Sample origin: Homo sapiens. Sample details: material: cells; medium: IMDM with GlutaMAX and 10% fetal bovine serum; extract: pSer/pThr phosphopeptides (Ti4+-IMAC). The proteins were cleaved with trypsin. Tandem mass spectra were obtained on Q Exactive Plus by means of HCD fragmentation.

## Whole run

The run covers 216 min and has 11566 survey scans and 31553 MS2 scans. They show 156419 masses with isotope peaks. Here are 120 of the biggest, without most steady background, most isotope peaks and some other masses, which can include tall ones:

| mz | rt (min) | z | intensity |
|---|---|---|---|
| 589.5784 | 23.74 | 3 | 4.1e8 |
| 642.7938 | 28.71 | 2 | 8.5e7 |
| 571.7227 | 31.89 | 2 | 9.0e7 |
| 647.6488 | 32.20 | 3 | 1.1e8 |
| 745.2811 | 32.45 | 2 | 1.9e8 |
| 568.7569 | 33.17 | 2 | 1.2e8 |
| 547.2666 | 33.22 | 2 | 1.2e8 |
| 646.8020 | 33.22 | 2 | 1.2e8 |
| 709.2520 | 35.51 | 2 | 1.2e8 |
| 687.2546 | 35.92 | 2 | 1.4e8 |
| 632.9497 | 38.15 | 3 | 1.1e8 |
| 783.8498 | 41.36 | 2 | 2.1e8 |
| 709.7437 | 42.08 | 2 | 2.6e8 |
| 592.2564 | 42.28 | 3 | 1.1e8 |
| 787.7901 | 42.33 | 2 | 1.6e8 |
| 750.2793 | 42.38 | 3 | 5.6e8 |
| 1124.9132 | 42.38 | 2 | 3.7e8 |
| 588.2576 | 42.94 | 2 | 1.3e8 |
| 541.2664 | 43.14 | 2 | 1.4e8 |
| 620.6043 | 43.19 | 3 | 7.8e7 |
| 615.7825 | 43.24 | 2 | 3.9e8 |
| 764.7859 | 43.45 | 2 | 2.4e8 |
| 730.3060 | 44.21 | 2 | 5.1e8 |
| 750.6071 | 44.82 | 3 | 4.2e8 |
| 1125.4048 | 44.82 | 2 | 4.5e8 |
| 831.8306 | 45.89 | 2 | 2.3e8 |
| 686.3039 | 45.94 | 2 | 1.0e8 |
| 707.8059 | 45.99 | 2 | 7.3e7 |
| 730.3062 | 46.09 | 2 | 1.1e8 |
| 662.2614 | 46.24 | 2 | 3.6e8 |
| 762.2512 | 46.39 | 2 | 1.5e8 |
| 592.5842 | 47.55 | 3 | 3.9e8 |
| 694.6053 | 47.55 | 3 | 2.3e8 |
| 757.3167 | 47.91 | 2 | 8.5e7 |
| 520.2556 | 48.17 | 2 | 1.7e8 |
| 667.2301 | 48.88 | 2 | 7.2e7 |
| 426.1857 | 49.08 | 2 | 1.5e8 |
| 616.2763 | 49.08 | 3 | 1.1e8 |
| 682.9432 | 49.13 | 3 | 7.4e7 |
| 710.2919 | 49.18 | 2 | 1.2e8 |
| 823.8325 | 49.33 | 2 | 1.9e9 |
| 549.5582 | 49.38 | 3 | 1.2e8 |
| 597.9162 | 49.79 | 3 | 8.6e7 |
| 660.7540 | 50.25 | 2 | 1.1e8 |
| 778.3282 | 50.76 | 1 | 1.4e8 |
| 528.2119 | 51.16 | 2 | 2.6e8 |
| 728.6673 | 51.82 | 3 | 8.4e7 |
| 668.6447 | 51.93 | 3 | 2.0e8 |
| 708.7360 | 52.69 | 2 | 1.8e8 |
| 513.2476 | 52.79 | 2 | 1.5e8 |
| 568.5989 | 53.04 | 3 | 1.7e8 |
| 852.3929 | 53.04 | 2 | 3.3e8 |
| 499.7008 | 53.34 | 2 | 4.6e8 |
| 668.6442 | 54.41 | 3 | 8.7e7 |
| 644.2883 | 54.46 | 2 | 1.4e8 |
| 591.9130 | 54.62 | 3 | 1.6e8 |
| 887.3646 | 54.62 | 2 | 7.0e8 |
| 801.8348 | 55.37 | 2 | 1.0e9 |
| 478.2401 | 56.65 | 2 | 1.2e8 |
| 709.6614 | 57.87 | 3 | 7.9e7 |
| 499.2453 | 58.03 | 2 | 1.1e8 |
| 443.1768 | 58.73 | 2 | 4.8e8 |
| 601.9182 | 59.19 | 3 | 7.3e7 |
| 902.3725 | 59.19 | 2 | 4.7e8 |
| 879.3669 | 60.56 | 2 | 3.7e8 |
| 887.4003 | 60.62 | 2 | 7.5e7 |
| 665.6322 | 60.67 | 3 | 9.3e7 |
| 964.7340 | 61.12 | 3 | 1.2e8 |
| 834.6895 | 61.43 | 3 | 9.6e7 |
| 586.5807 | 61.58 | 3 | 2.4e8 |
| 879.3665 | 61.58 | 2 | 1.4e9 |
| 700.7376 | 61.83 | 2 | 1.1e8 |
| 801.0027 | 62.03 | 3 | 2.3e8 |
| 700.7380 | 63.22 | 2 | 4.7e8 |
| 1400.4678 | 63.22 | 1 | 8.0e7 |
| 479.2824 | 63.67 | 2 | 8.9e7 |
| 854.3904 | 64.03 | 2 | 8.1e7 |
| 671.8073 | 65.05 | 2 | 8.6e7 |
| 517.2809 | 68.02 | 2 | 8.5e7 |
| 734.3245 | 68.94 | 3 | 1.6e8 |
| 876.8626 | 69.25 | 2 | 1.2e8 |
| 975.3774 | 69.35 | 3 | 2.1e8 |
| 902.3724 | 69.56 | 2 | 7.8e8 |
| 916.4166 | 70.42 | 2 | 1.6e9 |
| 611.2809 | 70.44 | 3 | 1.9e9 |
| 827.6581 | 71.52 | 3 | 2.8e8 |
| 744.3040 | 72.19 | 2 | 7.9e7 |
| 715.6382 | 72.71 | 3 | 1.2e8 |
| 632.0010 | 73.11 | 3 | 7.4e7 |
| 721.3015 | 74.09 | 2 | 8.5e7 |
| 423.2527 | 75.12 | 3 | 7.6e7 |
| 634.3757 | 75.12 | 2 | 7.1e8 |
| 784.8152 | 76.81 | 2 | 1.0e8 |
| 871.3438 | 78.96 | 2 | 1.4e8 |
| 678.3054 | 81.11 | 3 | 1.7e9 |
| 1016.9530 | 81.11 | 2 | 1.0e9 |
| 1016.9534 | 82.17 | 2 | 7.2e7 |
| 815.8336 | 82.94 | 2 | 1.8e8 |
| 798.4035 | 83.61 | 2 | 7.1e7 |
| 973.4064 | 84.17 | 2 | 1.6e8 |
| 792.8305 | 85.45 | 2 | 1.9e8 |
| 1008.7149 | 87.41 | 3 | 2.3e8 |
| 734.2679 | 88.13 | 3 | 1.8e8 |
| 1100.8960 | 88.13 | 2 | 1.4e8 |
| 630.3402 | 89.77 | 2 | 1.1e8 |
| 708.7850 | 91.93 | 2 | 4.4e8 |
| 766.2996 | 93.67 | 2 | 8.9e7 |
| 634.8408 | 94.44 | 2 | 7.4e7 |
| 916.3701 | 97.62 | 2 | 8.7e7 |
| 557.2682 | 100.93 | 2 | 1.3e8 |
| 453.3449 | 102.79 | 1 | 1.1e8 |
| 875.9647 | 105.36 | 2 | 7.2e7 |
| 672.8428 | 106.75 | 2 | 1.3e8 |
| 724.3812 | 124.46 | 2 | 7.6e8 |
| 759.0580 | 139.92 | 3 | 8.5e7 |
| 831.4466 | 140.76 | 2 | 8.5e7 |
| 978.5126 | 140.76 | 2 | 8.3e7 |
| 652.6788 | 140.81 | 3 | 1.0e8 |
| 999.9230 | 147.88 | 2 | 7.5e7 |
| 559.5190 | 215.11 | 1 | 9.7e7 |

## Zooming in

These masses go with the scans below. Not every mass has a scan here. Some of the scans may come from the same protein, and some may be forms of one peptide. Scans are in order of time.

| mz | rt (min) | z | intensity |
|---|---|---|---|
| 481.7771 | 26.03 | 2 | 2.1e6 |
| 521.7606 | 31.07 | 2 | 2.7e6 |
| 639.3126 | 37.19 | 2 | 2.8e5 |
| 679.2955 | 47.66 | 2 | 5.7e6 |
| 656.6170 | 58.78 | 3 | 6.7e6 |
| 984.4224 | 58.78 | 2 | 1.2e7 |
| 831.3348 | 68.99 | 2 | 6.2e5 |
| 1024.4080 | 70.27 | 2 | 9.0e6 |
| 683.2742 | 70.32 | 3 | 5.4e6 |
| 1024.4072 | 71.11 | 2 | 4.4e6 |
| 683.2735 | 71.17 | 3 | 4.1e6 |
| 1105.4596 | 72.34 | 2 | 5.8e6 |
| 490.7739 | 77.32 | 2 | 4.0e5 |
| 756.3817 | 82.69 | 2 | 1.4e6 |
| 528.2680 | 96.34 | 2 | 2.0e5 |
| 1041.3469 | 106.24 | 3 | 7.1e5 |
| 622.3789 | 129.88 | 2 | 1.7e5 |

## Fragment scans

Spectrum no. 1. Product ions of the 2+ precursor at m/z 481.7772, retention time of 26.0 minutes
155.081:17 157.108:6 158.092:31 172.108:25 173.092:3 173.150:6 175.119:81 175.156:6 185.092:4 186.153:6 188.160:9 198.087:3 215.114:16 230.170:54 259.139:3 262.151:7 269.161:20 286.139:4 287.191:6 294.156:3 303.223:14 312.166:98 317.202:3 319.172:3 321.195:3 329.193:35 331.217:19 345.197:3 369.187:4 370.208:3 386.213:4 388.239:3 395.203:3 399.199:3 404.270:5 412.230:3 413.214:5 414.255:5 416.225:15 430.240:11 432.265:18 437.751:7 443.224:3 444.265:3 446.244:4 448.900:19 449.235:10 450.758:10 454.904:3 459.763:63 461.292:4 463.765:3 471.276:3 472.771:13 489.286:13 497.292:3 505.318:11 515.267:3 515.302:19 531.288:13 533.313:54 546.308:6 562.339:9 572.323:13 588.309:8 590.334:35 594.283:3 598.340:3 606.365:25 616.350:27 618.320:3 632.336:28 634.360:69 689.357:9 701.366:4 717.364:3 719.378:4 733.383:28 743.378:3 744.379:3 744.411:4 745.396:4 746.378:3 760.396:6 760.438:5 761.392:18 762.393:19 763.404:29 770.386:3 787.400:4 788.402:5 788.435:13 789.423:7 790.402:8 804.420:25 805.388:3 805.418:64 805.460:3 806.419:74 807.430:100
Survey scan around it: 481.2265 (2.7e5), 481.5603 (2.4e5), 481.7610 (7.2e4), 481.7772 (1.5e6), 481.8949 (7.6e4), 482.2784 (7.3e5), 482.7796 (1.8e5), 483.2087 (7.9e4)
Best hit: (+229.16)-TTTTPGR - confident
Source protein: High mobility group protein HMG-I/HMG-Y (HMGA1, P17096)
Labelled peaks: 157.108 is y1-H2O, 158.092 is y1-NH3, 175.119 is y1, 215.114 is y2-NH3, 230.170 is tag ion, 303.223 is a1, 312.166 is y3-NH3, 329.193 is y3, 331.217 is b1, 404.270 is a2, 412.230 is y4-H2O, 413.214 is y4-NH3, 414.255 is b2-H2O, 430.240 is y4, 432.265 is b2, 472.771 is prec-H2O^2+, 505.318 is a3, 515.302 is b3-H2O, 531.288 is y5, 533.313 is b3, 606.365 is a4, 616.350 is b4-H2O, 632.336 is y6, 634.360 is b4, 760.438 is a6, 788.435 is b6

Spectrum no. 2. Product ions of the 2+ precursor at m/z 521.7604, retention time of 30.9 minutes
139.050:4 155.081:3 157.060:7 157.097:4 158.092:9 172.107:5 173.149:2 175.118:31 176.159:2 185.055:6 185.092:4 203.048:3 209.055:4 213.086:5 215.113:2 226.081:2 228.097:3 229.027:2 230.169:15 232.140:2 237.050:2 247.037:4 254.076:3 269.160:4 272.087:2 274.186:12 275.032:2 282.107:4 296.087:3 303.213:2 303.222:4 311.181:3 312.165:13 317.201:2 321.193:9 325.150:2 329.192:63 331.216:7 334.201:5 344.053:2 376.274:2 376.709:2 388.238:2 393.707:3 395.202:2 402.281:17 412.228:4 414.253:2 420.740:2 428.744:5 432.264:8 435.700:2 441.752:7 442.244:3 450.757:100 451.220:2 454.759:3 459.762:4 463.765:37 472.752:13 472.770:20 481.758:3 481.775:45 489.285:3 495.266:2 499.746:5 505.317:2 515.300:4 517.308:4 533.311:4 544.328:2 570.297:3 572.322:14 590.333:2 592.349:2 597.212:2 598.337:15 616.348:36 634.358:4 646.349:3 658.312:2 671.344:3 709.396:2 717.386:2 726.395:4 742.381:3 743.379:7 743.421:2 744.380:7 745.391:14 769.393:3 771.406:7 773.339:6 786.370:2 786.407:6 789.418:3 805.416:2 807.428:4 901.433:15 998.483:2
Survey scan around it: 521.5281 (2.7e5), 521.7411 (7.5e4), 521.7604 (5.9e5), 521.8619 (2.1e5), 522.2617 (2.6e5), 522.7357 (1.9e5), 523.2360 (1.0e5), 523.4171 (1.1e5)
Against scan 1, the neutral mass is about 79.97 Da heavier. Shared peaks include scan 1's b1, b2, b3, y1 and y3.
Best hit: (+229.16)-TTTT(+79.97)PGR - leaning
Source protein: High mobility group protein HMG-I/HMG-Y (HMGA1, P17096), if the peptide is right
Labelled peaks: 158.092 is y1-NH3, 175.118 is y1, 215.113 is y2-NH3, 230.169 is tag ion, 232.140 is y2, 303.222 is a1, 311.181 is y3-H2O, 312.165 is y3-NH3, 329.192 is y3, 331.216 is b1, 412.228 is y4-H3PO4, 414.253 is b2-H2O, 432.264 is b2, 472.770 is prec-H3PO4^2+, 505.317 is a3, 515.300 is b3-H2O, 533.311 is b3, 616.348 is b4-H3PO4

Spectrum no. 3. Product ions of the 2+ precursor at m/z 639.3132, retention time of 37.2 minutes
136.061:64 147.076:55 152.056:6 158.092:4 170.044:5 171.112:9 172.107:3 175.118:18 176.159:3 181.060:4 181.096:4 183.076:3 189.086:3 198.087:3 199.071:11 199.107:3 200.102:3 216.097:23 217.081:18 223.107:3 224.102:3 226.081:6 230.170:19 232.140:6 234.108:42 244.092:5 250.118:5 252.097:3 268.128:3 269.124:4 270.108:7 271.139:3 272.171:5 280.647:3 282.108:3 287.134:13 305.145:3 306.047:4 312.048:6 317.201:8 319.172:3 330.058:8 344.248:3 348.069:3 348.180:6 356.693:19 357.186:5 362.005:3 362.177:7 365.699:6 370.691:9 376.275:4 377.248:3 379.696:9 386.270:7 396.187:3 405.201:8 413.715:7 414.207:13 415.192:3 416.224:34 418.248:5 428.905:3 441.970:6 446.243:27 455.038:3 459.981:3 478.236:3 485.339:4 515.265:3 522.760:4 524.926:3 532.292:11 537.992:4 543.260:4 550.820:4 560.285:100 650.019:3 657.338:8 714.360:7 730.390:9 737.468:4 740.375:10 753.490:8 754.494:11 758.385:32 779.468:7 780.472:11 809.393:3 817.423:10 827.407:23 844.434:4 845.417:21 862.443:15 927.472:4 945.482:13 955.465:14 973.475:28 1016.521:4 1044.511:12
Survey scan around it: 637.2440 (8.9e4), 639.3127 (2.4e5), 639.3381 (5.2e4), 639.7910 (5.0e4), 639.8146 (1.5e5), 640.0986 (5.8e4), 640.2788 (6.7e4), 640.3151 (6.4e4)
Best hit: (+229.16)-SENPTSQASQ - confident
Source protein: LIM domain-binding protein 1 (LDB1, Q86U70)
Labelled peaks: 147.076 is y1, 171.112 is internal PT-CO, 172.107 is internal QA-CO, 181.096 is internal PT-H2O, 189.086 is internal TS, 199.107 is internal PT, 200.102 is internal QA, 216.097 is y2-H2O, 217.081 is y2-NH3, 226.081 is internal EN-H2O, 230.170 is tag ion, 234.108 is y2, 244.092 is internal EN, 287.134 is y3-H2O, 305.145 is y3, 317.201 is b1, 415.192 is y4-H2O, 418.248 is a2, 446.243 is b2, 532.292 is a3, 543.260 is b3-NH3, 560.285 is b3, 657.338 is b4, 730.390 is a5, 740.375 is b5-H2O, 758.385 is b5, 817.423 is a6, 827.407 is b6-H2O, 845.417 is b6, 945.482 is a7, 955.465 is b7-H2O, 973.475 is b7, 1016.521 is a8, 1044.511 is b8

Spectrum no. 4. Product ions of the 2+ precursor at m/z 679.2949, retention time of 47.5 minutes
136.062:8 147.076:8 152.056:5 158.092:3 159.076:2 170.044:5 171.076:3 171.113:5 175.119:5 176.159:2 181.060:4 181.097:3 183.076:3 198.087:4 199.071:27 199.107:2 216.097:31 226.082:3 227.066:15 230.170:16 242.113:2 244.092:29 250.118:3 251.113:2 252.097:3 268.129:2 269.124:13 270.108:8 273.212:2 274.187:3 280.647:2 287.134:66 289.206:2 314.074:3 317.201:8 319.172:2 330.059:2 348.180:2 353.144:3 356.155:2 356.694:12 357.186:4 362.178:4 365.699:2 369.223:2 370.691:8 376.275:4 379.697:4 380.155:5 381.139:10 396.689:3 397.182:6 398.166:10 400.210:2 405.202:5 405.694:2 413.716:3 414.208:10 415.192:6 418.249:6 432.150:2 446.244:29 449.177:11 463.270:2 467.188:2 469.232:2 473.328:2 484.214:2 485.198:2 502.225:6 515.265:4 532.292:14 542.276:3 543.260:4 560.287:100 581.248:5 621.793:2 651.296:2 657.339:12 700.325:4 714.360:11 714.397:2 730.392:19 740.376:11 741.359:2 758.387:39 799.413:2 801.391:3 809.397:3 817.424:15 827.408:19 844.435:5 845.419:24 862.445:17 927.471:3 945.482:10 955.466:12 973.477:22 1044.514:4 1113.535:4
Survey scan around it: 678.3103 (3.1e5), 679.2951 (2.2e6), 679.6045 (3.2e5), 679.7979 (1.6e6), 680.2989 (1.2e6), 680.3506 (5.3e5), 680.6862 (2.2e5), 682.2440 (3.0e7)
Relative to scan 3, the neutral mass is about 79.96 Da heavier. Shared peaks include scan 3's b2, b3, b4, b5, b6, b7, b8 and y1. Moved by the same mass: scan 3's y2 to 314.074.
Best hit: (+229.16)-SENPTSQAS(+79.97)Q - confident
Source protein: LIM domain-binding protein 1 (LDB1, Q86U70)
Labelled peaks: 147.076 is y1, 171.113 is internal PT-CO, 181.097 is internal PT-H2O, 199.107 is internal PT, 216.097 is y2-H3PO4, 226.082 is internal EN-H2O, 230.170 is tag ion, 244.092 is internal EN, 287.134 is y3-H3PO4, 289.206 is a1, 314.074 is y2, 317.201 is b1, 415.192 is y4-H3PO4, 418.249 is a2, 446.244 is b2, 502.225 is y5-H3PO4, 532.292 is a3, 542.276 is b3-H2O, 543.260 is b3-NH3, 560.287 is b3, 657.339 is b4, 700.325 is y7-H3PO4, 730.392 is a5, 740.376 is b5-H2O, 741.359 is b5-NH3, 758.387 is b5, 817.424 is a6, 827.408 is b6-H2O, 845.419 is b6, 945.482 is a7, 955.466 is b7-H2O, 973.477 is b7, 1044.514 is b8, 1113.535 is b9-H3PO4

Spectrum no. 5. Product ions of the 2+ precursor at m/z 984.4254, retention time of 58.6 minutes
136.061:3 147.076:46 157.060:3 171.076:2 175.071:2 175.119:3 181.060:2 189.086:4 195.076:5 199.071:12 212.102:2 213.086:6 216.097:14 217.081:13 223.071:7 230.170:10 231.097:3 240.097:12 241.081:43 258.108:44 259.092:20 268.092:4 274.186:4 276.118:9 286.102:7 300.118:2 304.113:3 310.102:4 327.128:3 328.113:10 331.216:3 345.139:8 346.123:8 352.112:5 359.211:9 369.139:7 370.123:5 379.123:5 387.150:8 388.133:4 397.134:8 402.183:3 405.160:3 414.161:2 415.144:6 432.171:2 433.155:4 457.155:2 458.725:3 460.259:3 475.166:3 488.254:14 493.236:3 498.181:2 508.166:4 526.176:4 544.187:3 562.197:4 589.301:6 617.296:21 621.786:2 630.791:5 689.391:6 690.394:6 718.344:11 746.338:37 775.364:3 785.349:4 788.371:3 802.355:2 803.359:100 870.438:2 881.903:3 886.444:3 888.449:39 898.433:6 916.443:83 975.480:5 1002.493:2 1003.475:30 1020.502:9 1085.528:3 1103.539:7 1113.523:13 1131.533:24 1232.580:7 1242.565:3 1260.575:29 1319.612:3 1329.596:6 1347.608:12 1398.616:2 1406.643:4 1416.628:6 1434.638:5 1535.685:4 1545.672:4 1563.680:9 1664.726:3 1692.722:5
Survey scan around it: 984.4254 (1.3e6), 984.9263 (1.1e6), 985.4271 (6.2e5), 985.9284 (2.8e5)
Best hit: (+229.16)-EEEEGISQESSEEEQ - confident
Source protein: High mobility group protein HMG-I/HMG-Y (HMGA1, P17096)
Labelled peaks: 147.076 is y1, 157.060 is internal SS-H2O, 175.071 is internal SS, 189.086 is internal ES-CO, 199.071 is internal ES-H2O, 216.097 is internal SQ, 217.081 is internal ES, 230.170 is tag ion, 258.108 is y2-H2O, 259.092 is y2-NH3, 276.118 is y2, 286.102 is internal ESS-H2O, 304.113 is internal ESS, 327.128 is internal SQE-H2O, 328.113 is internal SEE-H2O, 331.216 is a1, 345.139 is internal SQE, 346.123 is internal SEE, 359.211 is b1, 387.150 is y3-H2O, 388.133 is y3-NH3, 405.160 is y3, 432.171 is internal SQES, 433.155 is internal ESSE, 460.259 is a2, 475.166 is internal SEEE, 488.254 is b2, 589.301 is a3, 617.296 is b3, 718.344 is a4, 746.338 is b4, 775.364 is a5, 785.349 is b5-H2O, 803.359 is b5, 888.449 is a6, 898.433 is b6-H2O, 916.443 is b6, 975.480 is a7, 1003.475 is b7, 1103.539 is a8, 1113.523 is b8-H2O, 1131.533 is b8, 1232.580 is a9, 1242.565 is b9-H2O, 1260.575 is b9, 1319.612 is a10, 1329.596 is b10-H2O, 1347.608 is b10, 1406.643 is a11, 1416.628 is b11-H2O, 1434.638 is b11, 1535.685 is a12, 1545.672 is b12-H2O, 1563.680 is b12, 1664.726 is a13, 1692.722 is b13

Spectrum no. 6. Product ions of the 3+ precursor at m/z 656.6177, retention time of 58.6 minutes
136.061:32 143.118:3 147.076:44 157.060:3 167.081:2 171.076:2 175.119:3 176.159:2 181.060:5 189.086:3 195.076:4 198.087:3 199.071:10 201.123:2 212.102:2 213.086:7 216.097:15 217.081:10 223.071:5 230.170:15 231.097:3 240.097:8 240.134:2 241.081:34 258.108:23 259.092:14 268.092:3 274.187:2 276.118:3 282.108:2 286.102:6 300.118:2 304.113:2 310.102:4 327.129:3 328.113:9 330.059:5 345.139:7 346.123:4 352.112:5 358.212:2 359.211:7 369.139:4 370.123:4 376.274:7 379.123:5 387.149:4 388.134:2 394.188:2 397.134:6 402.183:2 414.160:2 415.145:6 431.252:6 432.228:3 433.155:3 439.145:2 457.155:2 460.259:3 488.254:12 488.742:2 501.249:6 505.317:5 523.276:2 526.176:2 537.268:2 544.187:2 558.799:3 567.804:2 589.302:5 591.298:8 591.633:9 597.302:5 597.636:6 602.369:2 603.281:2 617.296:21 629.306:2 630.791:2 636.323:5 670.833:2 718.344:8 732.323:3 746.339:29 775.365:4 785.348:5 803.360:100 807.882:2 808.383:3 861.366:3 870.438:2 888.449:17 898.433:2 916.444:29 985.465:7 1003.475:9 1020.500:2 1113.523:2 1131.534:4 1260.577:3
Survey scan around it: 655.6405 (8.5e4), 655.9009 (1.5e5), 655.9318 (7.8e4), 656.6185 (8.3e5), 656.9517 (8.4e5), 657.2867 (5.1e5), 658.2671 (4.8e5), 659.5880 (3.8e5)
The same neutral mass as scan 5, at another charge and at about the same time. Recurring here: that scan's b4, b5, b6, b7, b8, b9, y1 and y2.
Best hit: (+229.16)-EEEEGISQESSEEEQ - confident
Source protein: High mobility group protein HMG-I/HMG-Y (HMGA1, P17096)
Labelled peaks: 147.076 is y1, 189.086 is internal ES-CO, 198.087 is internal SQ-H2O, 199.071 is internal ES-H2O, 201.123 is internal IS, 216.097 is internal SQ, 217.081 is internal ES, 230.170 is tag ion, 258.108 is y2-H2O, 259.092 is y2-NH3, 276.118 is y2, 286.102 is internal ESS-H2O, 304.113 is internal ESS, 327.129 is internal SQE-H2O, 328.113 is internal SEE-H2O, 345.139 is internal SQE, 346.123 is internal SEE, 359.211 is b1, 387.149 is y3-H2O, 388.134 is y3-NH3, 433.155 is internal ESSE, 460.259 is a2, 488.254 is b2, 589.302 is a3, 617.296 is b3, 718.344 is a4, 746.339 is b4, 775.365 is a5, 785.348 is b5-H2O, 803.360 is b5, 888.449 is a6, 898.433 is b6-H2O, 916.444 is b6, 985.465 is b7-H2O, 1003.475 is b7, 1113.523 is b8-H2O, 1131.534 is b8, 1260.577 is b9

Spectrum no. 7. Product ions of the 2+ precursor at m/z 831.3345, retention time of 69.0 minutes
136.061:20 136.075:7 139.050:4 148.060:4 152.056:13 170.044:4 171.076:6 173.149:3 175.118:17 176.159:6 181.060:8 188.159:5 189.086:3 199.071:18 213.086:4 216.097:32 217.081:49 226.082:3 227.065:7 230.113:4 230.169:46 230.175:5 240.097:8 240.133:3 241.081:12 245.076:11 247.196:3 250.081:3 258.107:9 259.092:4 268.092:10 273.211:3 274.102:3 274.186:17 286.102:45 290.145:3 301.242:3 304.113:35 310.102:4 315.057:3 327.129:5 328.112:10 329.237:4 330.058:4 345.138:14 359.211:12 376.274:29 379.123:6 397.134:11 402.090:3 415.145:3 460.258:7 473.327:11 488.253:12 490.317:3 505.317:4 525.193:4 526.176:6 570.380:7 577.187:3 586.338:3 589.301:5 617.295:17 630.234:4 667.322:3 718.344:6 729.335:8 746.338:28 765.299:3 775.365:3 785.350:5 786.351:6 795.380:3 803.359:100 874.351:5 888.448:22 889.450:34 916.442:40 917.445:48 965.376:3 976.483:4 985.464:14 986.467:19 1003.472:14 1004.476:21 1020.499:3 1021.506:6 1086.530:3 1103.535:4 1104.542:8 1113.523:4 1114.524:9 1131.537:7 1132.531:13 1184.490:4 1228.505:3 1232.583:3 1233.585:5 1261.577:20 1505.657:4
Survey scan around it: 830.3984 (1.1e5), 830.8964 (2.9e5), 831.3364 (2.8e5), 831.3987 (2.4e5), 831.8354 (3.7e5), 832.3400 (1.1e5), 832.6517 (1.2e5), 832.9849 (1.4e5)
Against scan 6, this peptide measures about 306.18 Da lighter. The peaks in common include scan 6's b1, b2, b3, b4, b5, b6, b7 and b8.
Best hit: (+229.16)-EEEEGISQESS(+79.97)E - confident
Source protein: High mobility group protein HMG-I/HMG-Y (HMGA1, P17096)
Labelled peaks: 148.060 is y1, 217.081 is y2-H3PO4, 230.169 is tag ion, 304.113 is y3-H3PO4, 315.057 is y2, 327.129 is internal SQE-H2O, 345.138 is internal SQE, 359.211 is b1, 402.090 is y3, 460.258 is a2, 488.253 is b2, 589.301 is a3, 617.295 is b3, 718.344 is a4, 746.338 is b4, 775.365 is a5, 785.350 is b5-H2O, 803.359 is b5, 888.448 is a6, 916.442 is b6, 985.464 is b7-H2O, 1003.472 is b7, 1103.535 is a8, 1113.523 is b8-H2O, 1131.537 is b8

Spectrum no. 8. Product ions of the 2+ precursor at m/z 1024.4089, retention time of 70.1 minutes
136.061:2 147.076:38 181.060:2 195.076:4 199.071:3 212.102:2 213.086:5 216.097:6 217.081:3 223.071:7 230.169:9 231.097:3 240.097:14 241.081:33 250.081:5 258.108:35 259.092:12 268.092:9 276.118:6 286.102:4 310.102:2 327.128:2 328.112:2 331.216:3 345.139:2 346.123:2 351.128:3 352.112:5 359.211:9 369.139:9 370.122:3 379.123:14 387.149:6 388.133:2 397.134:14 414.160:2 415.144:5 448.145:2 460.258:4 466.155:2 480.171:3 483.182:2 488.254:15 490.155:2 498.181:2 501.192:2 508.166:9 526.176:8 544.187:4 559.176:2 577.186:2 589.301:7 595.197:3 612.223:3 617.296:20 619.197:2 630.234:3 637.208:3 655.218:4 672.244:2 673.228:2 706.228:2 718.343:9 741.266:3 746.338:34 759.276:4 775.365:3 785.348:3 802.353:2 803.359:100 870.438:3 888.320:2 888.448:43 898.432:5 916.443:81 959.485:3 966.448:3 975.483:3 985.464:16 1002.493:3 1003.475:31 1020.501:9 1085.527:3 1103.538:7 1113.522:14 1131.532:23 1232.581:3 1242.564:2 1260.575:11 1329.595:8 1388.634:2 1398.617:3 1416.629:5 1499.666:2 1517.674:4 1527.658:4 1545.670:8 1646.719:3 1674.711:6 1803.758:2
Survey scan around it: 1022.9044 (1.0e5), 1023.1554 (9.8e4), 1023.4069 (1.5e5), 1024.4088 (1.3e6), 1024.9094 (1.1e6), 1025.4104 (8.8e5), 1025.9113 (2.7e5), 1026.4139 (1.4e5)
Relative to scan 5, this peptide measures about 79.97 Da heavier. Shared peaks include that scan's b4, b5, b6, b7, b8, b9, y1 and y2.
Best hit: (+229.16)-EEEEGISQES(+79.97)SEEEQ - leaning / (+229.16)-EEEEGISQESS(+79.97)EEEQ - doubtful
Localization is not certain.
Source protein: High mobility group protein HMG-I/HMG-Y (HMGA1, P17096)
Labelled peaks, taking the likeliest candidate: 147.076 is y1, 199.071 is internal SE-H2O, 216.097 is internal SQ, 217.081 is internal SE, 230.169 is tag ion, 258.108 is y2-H2O, 259.092 is y2-NH3, 276.118 is y2, 327.128 is internal SQE-H2O, 328.112 is internal SEE-H2O, 331.216 is a1, 345.139 is internal SQE, 346.123 is internal SEE, 359.211 is b1, 387.149 is y3-H2O, 388.133 is y3-NH3, 460.258 is a2, 488.254 is b2, 589.301 is a3, 617.296 is b3, 718.343 is a4, 746.338 is b4, 775.365 is a5, 785.348 is b5-H2O, 803.359 is b5, 888.448 is a6, 898.432 is b6-H2O, 916.443 is b6, 975.483 is a7, 985.464 is b7-H2O, 1003.475 is b7, 1103.538 is a8, 1113.522 is b8-H2O, 1131.532 is b8, 1232.581 is a9, 1242.564 is b9-H2O, 1260.575 is b9, 1329.595 is b10-H3PO4, 1416.629 is b11-H3PO4, 1545.670 is b12-H3PO4, 1674.711 is b13-H3PO4, 1803.758 is b14-H3PO4

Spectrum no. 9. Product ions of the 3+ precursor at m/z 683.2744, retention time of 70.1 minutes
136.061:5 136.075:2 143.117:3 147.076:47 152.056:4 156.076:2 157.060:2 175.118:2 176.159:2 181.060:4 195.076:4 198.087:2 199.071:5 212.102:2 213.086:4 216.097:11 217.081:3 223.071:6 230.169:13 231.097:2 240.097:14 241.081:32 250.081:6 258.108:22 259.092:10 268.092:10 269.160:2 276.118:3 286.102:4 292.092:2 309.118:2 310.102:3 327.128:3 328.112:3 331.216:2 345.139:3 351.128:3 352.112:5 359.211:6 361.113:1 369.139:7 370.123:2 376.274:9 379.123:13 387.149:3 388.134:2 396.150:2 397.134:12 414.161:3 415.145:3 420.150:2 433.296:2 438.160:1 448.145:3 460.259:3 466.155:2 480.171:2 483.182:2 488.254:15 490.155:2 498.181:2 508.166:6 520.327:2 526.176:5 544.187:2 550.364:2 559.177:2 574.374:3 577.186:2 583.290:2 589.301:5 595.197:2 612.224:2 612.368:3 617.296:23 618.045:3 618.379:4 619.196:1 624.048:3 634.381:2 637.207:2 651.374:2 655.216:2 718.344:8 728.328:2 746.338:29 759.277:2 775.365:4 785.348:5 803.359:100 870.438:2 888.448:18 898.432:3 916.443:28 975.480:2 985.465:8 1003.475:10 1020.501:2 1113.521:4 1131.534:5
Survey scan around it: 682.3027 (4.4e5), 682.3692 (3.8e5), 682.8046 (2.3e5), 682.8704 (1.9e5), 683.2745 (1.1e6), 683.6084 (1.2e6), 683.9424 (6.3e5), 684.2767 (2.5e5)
Compared with scan 5, this peptide measures about 79.97 Da heavier. Recurring here: that scan's b3, b4, b5, b6, b7, b8, y1 and y2.
Best hit: (+229.16)-EEEEGISQES(+79.97)SEEEQ - leaning / (+229.16)-EEEEGISQESS(+79.97)EEEQ - doubtful
Localization is not certain.
Source protein: High mobility group protein HMG-I/HMG-Y (HMGA1, P17096)
Labelled peaks, taking the likeliest candidate: 147.076 is y1, 198.087 is internal SQ-H2O, 199.071 is internal SE-H2O, 216.097 is internal SQ, 217.081 is internal SE, 230.169 is tag ion, 258.108 is y2-H2O, 259.092 is y2-NH3, 276.118 is y2, 327.128 is internal SQE-H2O, 331.216 is a1, 345.139 is internal SQE, 359.211 is b1, 387.149 is y3-H2O, 388.134 is y3-NH3, 460.259 is a2, 488.254 is b2, 589.301 is a3, 617.296 is b3, 718.344 is a4, 728.328 is b4-H2O, 746.338 is b4, 775.365 is a5, 785.348 is b5-H2O, 803.359 is b5, 888.448 is a6, 898.432 is b6-H2O, 916.443 is b6, 975.480 is a7, 985.465 is b7-H2O, 1003.475 is b7, 1113.521 is b8-H2O, 1131.534 is b8

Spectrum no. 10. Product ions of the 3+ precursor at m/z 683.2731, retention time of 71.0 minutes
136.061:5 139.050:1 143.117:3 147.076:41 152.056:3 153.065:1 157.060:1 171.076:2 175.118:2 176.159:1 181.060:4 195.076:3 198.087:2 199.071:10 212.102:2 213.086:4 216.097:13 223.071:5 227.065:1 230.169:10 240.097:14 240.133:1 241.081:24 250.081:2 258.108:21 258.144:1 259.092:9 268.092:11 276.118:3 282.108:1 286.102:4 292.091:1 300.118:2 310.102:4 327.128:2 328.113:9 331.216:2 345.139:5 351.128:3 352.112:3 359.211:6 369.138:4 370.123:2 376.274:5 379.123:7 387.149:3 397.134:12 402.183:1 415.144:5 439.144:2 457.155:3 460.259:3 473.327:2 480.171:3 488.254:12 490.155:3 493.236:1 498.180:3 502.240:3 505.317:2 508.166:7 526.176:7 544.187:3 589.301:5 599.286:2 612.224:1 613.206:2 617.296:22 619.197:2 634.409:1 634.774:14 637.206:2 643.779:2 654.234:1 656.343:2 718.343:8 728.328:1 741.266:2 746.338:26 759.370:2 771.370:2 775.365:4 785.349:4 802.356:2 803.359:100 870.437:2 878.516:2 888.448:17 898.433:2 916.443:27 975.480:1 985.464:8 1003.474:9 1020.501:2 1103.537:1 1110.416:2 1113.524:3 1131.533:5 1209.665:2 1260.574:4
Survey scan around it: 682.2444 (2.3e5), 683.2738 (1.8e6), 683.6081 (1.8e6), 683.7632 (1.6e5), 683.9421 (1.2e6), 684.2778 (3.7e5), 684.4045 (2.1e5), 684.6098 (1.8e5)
Compared with scan 5, this peptide measures about 79.96 Da heavier. The peaks in common include that scan's b4, b5, b6, b7, b8, b9, y1 and y2.
Best hit: (+229.16)-EEEEGISQES(+79.97)SEEEQ - tentative / (+229.16)-EEEEGISQESS(+79.97)EEEQ - tentative
Localization is not certain.
Source protein: High mobility group protein HMG-I/HMG-Y (HMGA1, P17096)
Labelled peaks, taking the likeliest candidate: 147.076 is y1, 198.087 is internal SQ-H2O, 216.097 is internal SQ, 230.169 is tag ion, 240.133 is internal GIS-H2O, 258.108 is y2-H2O, 258.144 is internal GIS, 259.092 is y2-NH3, 276.118 is y2, 327.128 is internal SQE-H2O, 331.216 is a1, 345.139 is internal SQE, 359.211 is b1, 387.149 is y3-H2O, 460.259 is a2, 488.254 is b2, 589.301 is a3, 599.286 is b3-H2O, 617.296 is b3, 718.343 is a4, 728.328 is b4-H2O, 746.338 is b4, 775.365 is a5, 785.349 is b5-H2O, 803.359 is b5, 888.448 is a6, 898.433 is b6-H2O, 916.443 is b6, 975.480 is a7, 985.464 is b7-H2O, 1003.474 is b7, 1103.537 is a8, 1113.524 is b8-H2O, 1131.533 is b8, 1260.574 is b9

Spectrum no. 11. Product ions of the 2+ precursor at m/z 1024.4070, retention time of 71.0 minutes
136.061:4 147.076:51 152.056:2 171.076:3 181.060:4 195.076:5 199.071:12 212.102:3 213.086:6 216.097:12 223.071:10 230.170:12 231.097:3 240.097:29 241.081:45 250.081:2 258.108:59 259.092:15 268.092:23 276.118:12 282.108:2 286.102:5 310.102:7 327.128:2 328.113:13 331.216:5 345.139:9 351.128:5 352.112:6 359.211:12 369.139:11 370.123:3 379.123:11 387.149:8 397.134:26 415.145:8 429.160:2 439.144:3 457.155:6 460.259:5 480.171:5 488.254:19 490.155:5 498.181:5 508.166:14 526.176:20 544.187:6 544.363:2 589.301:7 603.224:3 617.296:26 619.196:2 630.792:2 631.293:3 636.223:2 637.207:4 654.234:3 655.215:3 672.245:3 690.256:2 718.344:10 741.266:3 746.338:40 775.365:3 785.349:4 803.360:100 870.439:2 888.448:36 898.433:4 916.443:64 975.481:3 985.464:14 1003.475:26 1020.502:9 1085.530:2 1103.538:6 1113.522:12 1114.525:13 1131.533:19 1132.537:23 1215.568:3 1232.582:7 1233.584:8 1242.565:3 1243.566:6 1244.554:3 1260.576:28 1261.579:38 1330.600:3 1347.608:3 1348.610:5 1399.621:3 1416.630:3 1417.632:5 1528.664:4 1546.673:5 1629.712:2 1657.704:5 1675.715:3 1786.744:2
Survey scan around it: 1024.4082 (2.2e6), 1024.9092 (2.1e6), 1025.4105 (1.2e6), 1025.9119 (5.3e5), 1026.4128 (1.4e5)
Relative to scan 5, the neutral mass is about 79.96 Da heavier. Recurring here: that scan's b5, b6, b7, b8, b9, b10, y1 and y2.
Best hit: (+229.16)-EEEEGISQESS(+79.97)EEEQ - fairly confident
Source protein: High mobility group protein HMG-I/HMG-Y (HMGA1, P17096)
Labelled peaks: 147.076 is y1, 216.097 is internal SQ, 230.170 is tag ion, 258.108 is y2-H2O, 259.092 is y2-NH3, 276.118 is y2, 327.128 is internal SQE-H2O, 331.216 is a1, 345.139 is internal SQE, 359.211 is b1, 387.149 is y3-H2O, 460.259 is a2, 488.254 is b2, 589.301 is a3, 603.224 is y5-H3PO4, 617.296 is b3, 690.256 is y6-H3PO4, 718.344 is a4, 746.338 is b4, 775.365 is a5, 785.349 is b5-H2O, 803.360 is b5, 888.448 is a6, 898.433 is b6-H2O, 916.443 is b6, 975.481 is a7, 985.464 is b7-H2O, 1003.475 is b7, 1103.538 is a8, 1113.522 is b8-H2O, 1114.525 is b8-H2O isotope, 1131.533 is b8, 1132.537 is b8 isotope, 1232.582 is a9, 1233.584 is a9 isotope, 1242.565 is b9-H2O, 1260.576 is b9, 1261.579 is b9 isotope, 1347.608 is b10, 1348.610 is b10 isotope, 1416.630 is b11-H3PO4

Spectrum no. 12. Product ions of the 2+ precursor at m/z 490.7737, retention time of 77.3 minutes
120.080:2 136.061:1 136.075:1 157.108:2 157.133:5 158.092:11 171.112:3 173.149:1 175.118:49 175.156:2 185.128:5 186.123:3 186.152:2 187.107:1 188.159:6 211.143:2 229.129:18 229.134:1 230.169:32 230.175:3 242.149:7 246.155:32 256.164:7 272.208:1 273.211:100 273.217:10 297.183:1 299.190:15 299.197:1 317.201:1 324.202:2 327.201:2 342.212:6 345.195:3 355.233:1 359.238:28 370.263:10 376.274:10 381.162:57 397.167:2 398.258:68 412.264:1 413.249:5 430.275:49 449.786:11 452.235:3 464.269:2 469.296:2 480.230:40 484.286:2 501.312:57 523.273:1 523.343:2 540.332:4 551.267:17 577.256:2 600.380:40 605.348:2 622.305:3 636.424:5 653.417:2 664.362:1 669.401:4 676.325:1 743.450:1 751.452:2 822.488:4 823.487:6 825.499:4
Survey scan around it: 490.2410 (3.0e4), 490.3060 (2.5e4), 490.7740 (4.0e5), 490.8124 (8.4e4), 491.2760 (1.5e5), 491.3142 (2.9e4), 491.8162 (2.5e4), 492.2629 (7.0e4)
Best hit: (+229.16)-C(+47.98)VAALAR - fairly confident
Source protein: Cytosolic acyl coenzyme A thioester hydrolase (ACOT7, O00154) (or a close relative)
Labelled peaks: 157.108 is y1-H2O, 157.133 is internal AL-CO, 158.092 is y1-NH3, 171.112 is internal VA, 175.118 is y1, 185.128 is internal AL, 229.129 is y2-NH3, 230.169 is tag ion, 242.149 is internal VAA, 246.155 is y2, 256.164 is internal AAL, 327.201 is internal AALA, 342.212 is y3-NH3, 355.233 is internal VAAL, 359.238 is y3, 381.162 is b1, 412.264 is y4-H2O, 413.249 is y4-NH3, 430.275 is y4, 452.235 is a2, 480.230 is b2, 484.286 is y5-NH3, 501.312 is y5, 523.273 is a3, 551.267 is b3, 600.380 is y6, 622.305 is b4

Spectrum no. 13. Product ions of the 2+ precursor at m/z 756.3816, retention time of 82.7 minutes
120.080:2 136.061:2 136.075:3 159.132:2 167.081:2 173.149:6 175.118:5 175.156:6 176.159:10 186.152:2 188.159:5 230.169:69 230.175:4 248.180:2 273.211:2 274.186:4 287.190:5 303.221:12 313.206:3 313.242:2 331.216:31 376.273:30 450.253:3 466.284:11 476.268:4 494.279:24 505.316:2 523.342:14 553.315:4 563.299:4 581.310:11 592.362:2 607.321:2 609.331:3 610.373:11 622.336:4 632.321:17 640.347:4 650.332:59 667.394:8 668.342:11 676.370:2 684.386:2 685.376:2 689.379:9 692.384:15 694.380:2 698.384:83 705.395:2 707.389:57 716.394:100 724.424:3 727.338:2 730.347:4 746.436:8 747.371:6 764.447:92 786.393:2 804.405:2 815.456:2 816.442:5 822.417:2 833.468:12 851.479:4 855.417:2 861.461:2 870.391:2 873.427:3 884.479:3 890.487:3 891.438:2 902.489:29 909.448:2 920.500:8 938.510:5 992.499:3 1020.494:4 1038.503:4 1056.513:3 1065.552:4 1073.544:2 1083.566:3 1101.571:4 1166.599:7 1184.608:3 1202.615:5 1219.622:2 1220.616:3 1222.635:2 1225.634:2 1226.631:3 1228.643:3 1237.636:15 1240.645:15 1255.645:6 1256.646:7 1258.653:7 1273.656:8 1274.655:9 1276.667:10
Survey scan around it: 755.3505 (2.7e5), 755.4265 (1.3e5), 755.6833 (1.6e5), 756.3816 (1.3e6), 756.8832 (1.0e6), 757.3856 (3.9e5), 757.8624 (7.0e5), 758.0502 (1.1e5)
Best hit: (+229.16)-TYSS(+79.97)PGSFK(+229.16) - fairly confident / (+229.16)-TYS(+79.97)SPGSFK(+229.16) - doubtful
Localization is not certain.
Source protein: Zinc finger CCHC domain-containing protein 7 (ZCCHC7, Q8N3Z6)
Labelled peaks, taking the likeliest candidate: 120.080 is immonium F, 136.075 is immonium Y, 230.169 is tag ion, 303.221 is a1, 331.216 is b1, 376.273 is y1, 466.284 is a2, 476.268 is b2-H2O, 494.279 is b2, 523.342 is y2, 553.315 is a3, 563.299 is b3-H2O, 581.310 is b3, 592.362 is y3-H2O, 610.373 is y3, 650.332 is b4-H3PO4, 667.394 is y4, 707.389 is prec-H3PO4^2+, 746.436 is y5-H2O, 747.371 is prec-H2O^2+, 764.447 is y5, 804.405 is b6-H3PO4, 833.468 is y6-H3PO4, 891.438 is b7-H3PO4, 920.500 is y7-H3PO4, 1038.503 is b8-H3PO4, 1083.566 is y8-H3PO4

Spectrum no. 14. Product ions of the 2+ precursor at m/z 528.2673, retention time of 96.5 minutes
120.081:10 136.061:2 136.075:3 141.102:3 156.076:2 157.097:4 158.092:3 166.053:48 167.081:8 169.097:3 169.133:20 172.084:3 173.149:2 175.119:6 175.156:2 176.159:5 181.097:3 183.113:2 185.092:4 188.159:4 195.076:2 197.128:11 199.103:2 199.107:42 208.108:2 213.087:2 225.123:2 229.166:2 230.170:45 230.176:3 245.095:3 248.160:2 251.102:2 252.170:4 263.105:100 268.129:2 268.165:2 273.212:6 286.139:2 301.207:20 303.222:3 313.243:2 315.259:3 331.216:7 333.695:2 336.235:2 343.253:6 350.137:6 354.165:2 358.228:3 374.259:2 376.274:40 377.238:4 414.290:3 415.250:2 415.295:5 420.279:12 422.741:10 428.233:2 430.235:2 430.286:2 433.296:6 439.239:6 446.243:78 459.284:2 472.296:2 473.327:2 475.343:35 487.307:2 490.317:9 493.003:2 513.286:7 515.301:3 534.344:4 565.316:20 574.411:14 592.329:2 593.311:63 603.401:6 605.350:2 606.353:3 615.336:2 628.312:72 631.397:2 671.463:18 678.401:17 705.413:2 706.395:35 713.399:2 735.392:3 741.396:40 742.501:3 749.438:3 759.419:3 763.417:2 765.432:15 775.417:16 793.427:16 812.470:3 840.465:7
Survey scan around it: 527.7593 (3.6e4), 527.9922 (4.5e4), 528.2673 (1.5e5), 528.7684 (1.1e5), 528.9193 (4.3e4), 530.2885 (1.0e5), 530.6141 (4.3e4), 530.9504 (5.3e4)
Best hit: (+229.16)-TDFLSPM(+15.99) - confident
Source protein: Cytosolic acyl coenzyme A thioester hydrolase (ACOT7, O00154)
Labelled peaks: 120.081 is immonium F, 166.053 is y1, 199.107 is y2-CH4SO, 230.170 is tag ion, 245.095 is y2-H2O, 263.105 is y2, 286.139 is y3-CH4SO, 303.222 is a1, 331.216 is b1, 350.137 is y3, 428.233 is b2-H2O, 446.243 is b2, 565.316 is a3, 593.311 is b3, 678.401 is a4, 706.395 is b4, 765.432 is a5, 775.417 is b5-H2O, 793.427 is b5

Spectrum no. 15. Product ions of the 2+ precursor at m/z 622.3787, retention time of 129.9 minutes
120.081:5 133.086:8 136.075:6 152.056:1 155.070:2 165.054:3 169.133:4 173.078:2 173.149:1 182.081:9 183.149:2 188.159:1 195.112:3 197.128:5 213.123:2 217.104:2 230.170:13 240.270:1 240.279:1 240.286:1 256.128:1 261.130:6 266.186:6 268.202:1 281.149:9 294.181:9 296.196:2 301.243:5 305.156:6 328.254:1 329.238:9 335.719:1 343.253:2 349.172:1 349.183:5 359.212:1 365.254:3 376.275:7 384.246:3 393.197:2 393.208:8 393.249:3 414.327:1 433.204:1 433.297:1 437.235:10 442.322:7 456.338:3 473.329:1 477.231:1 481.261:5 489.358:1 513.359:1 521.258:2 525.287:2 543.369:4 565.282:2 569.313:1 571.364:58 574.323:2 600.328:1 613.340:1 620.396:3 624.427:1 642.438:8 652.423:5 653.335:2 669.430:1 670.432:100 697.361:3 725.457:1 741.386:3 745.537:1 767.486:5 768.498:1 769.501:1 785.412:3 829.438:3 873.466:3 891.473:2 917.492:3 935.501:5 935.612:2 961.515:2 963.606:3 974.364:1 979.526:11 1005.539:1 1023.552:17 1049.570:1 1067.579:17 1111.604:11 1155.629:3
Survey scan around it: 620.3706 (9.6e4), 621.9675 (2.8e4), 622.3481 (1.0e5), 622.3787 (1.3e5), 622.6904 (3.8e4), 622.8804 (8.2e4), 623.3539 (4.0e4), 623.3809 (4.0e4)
Best hit: (+229.16)-VLEVPPVVY - confident
Source protein: Cytosolic acyl coenzyme A thioester hydrolase (ACOT7, O00154)
Labelled peaks: 136.075 is immonium Y, 169.133 is internal VP-CO, 182.081 is y1, 195.112 is internal PP, 197.128 is internal VP, 230.170 is tag ion, 281.149 is y2, 294.181 is internal VPP, 296.196 is internal PVV, 301.243 is a1, 329.238 is b1, 393.249 is internal VPPV, 414.327 is a2, 442.322 is b2, 543.369 is a3, 571.364 is b3, 574.323 is y5, 642.438 is a4, 652.423 is b4-H2O, 670.432 is b4, 767.486 is b5, 935.612 is a7, 963.606 is b7

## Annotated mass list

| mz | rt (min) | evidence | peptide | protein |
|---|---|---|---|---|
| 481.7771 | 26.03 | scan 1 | (+229.16)-TTTTPGR | HMGA1 |
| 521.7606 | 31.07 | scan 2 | (+229.16)-TTTT(+79.97)PGR (uncertain) | HMGA1, if the peptide is right |
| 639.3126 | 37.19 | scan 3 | (+229.16)-SENPTSQASQ | LDB1 |
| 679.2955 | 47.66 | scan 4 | (+229.16)-SENPTSQAS(+79.97)Q | LDB1 |
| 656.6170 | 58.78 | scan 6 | (+229.16)-EEEEGISQESSEEEQ | HMGA1 |
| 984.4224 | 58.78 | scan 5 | (+229.16)-EEEEGISQESSEEEQ | HMGA1 |
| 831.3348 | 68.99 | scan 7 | (+229.16)-EEEEGISQESS(+79.97)E | HMGA1 |
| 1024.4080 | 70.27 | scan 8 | (+229.16)-EEEEGISQES(+79.97)SEEEQ (site uncertain) | HMGA1 |
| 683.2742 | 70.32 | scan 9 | (+229.16)-EEEEGISQES(+79.97)SEEEQ (site uncertain) | HMGA1 |
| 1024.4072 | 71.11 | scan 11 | (+229.16)-EEEEGISQESS(+79.97)EEEQ | HMGA1 |
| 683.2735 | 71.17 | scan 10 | (+229.16)-EEEEGISQES(+79.97)SEEEQ (site uncertain) | HMGA1 |
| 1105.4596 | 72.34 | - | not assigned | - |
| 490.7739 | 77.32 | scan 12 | (+229.16)-C(+47.98)VAALAR | ACOT7 (or a close relative) |
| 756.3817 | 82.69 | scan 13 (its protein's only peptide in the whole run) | (+229.16)-TYSS(+79.97)PGSFK(+229.16) (site uncertain) | ZCCHC7 (rests on one peptide) |
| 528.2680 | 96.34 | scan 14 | (+229.16)-TDFLSPM(+15.99) | ACOT7 |
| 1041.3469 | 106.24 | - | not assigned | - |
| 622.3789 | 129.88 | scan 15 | (+229.16)-VLEVPPVVY | ACOT7 |

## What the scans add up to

- Scans 1, 5, 6, 7, 8, 9, 10 and 11: 3 peptides of High mobility group protein HMG-I/HMG-Y (HMGA1, P17096). These scans cover residues 75-81 and 93-107 of its 107 residues. Scan 2 may belong here too.
- Scans 12, 14 and 15: 3 peptides of Cytosolic acyl coenzyme A thioester hydrolase (ACOT7, O00154). These scans cover residues 100-106, 110-116 and 173-181 of its 380 residues. 1 of the peptides could also come from a close relative.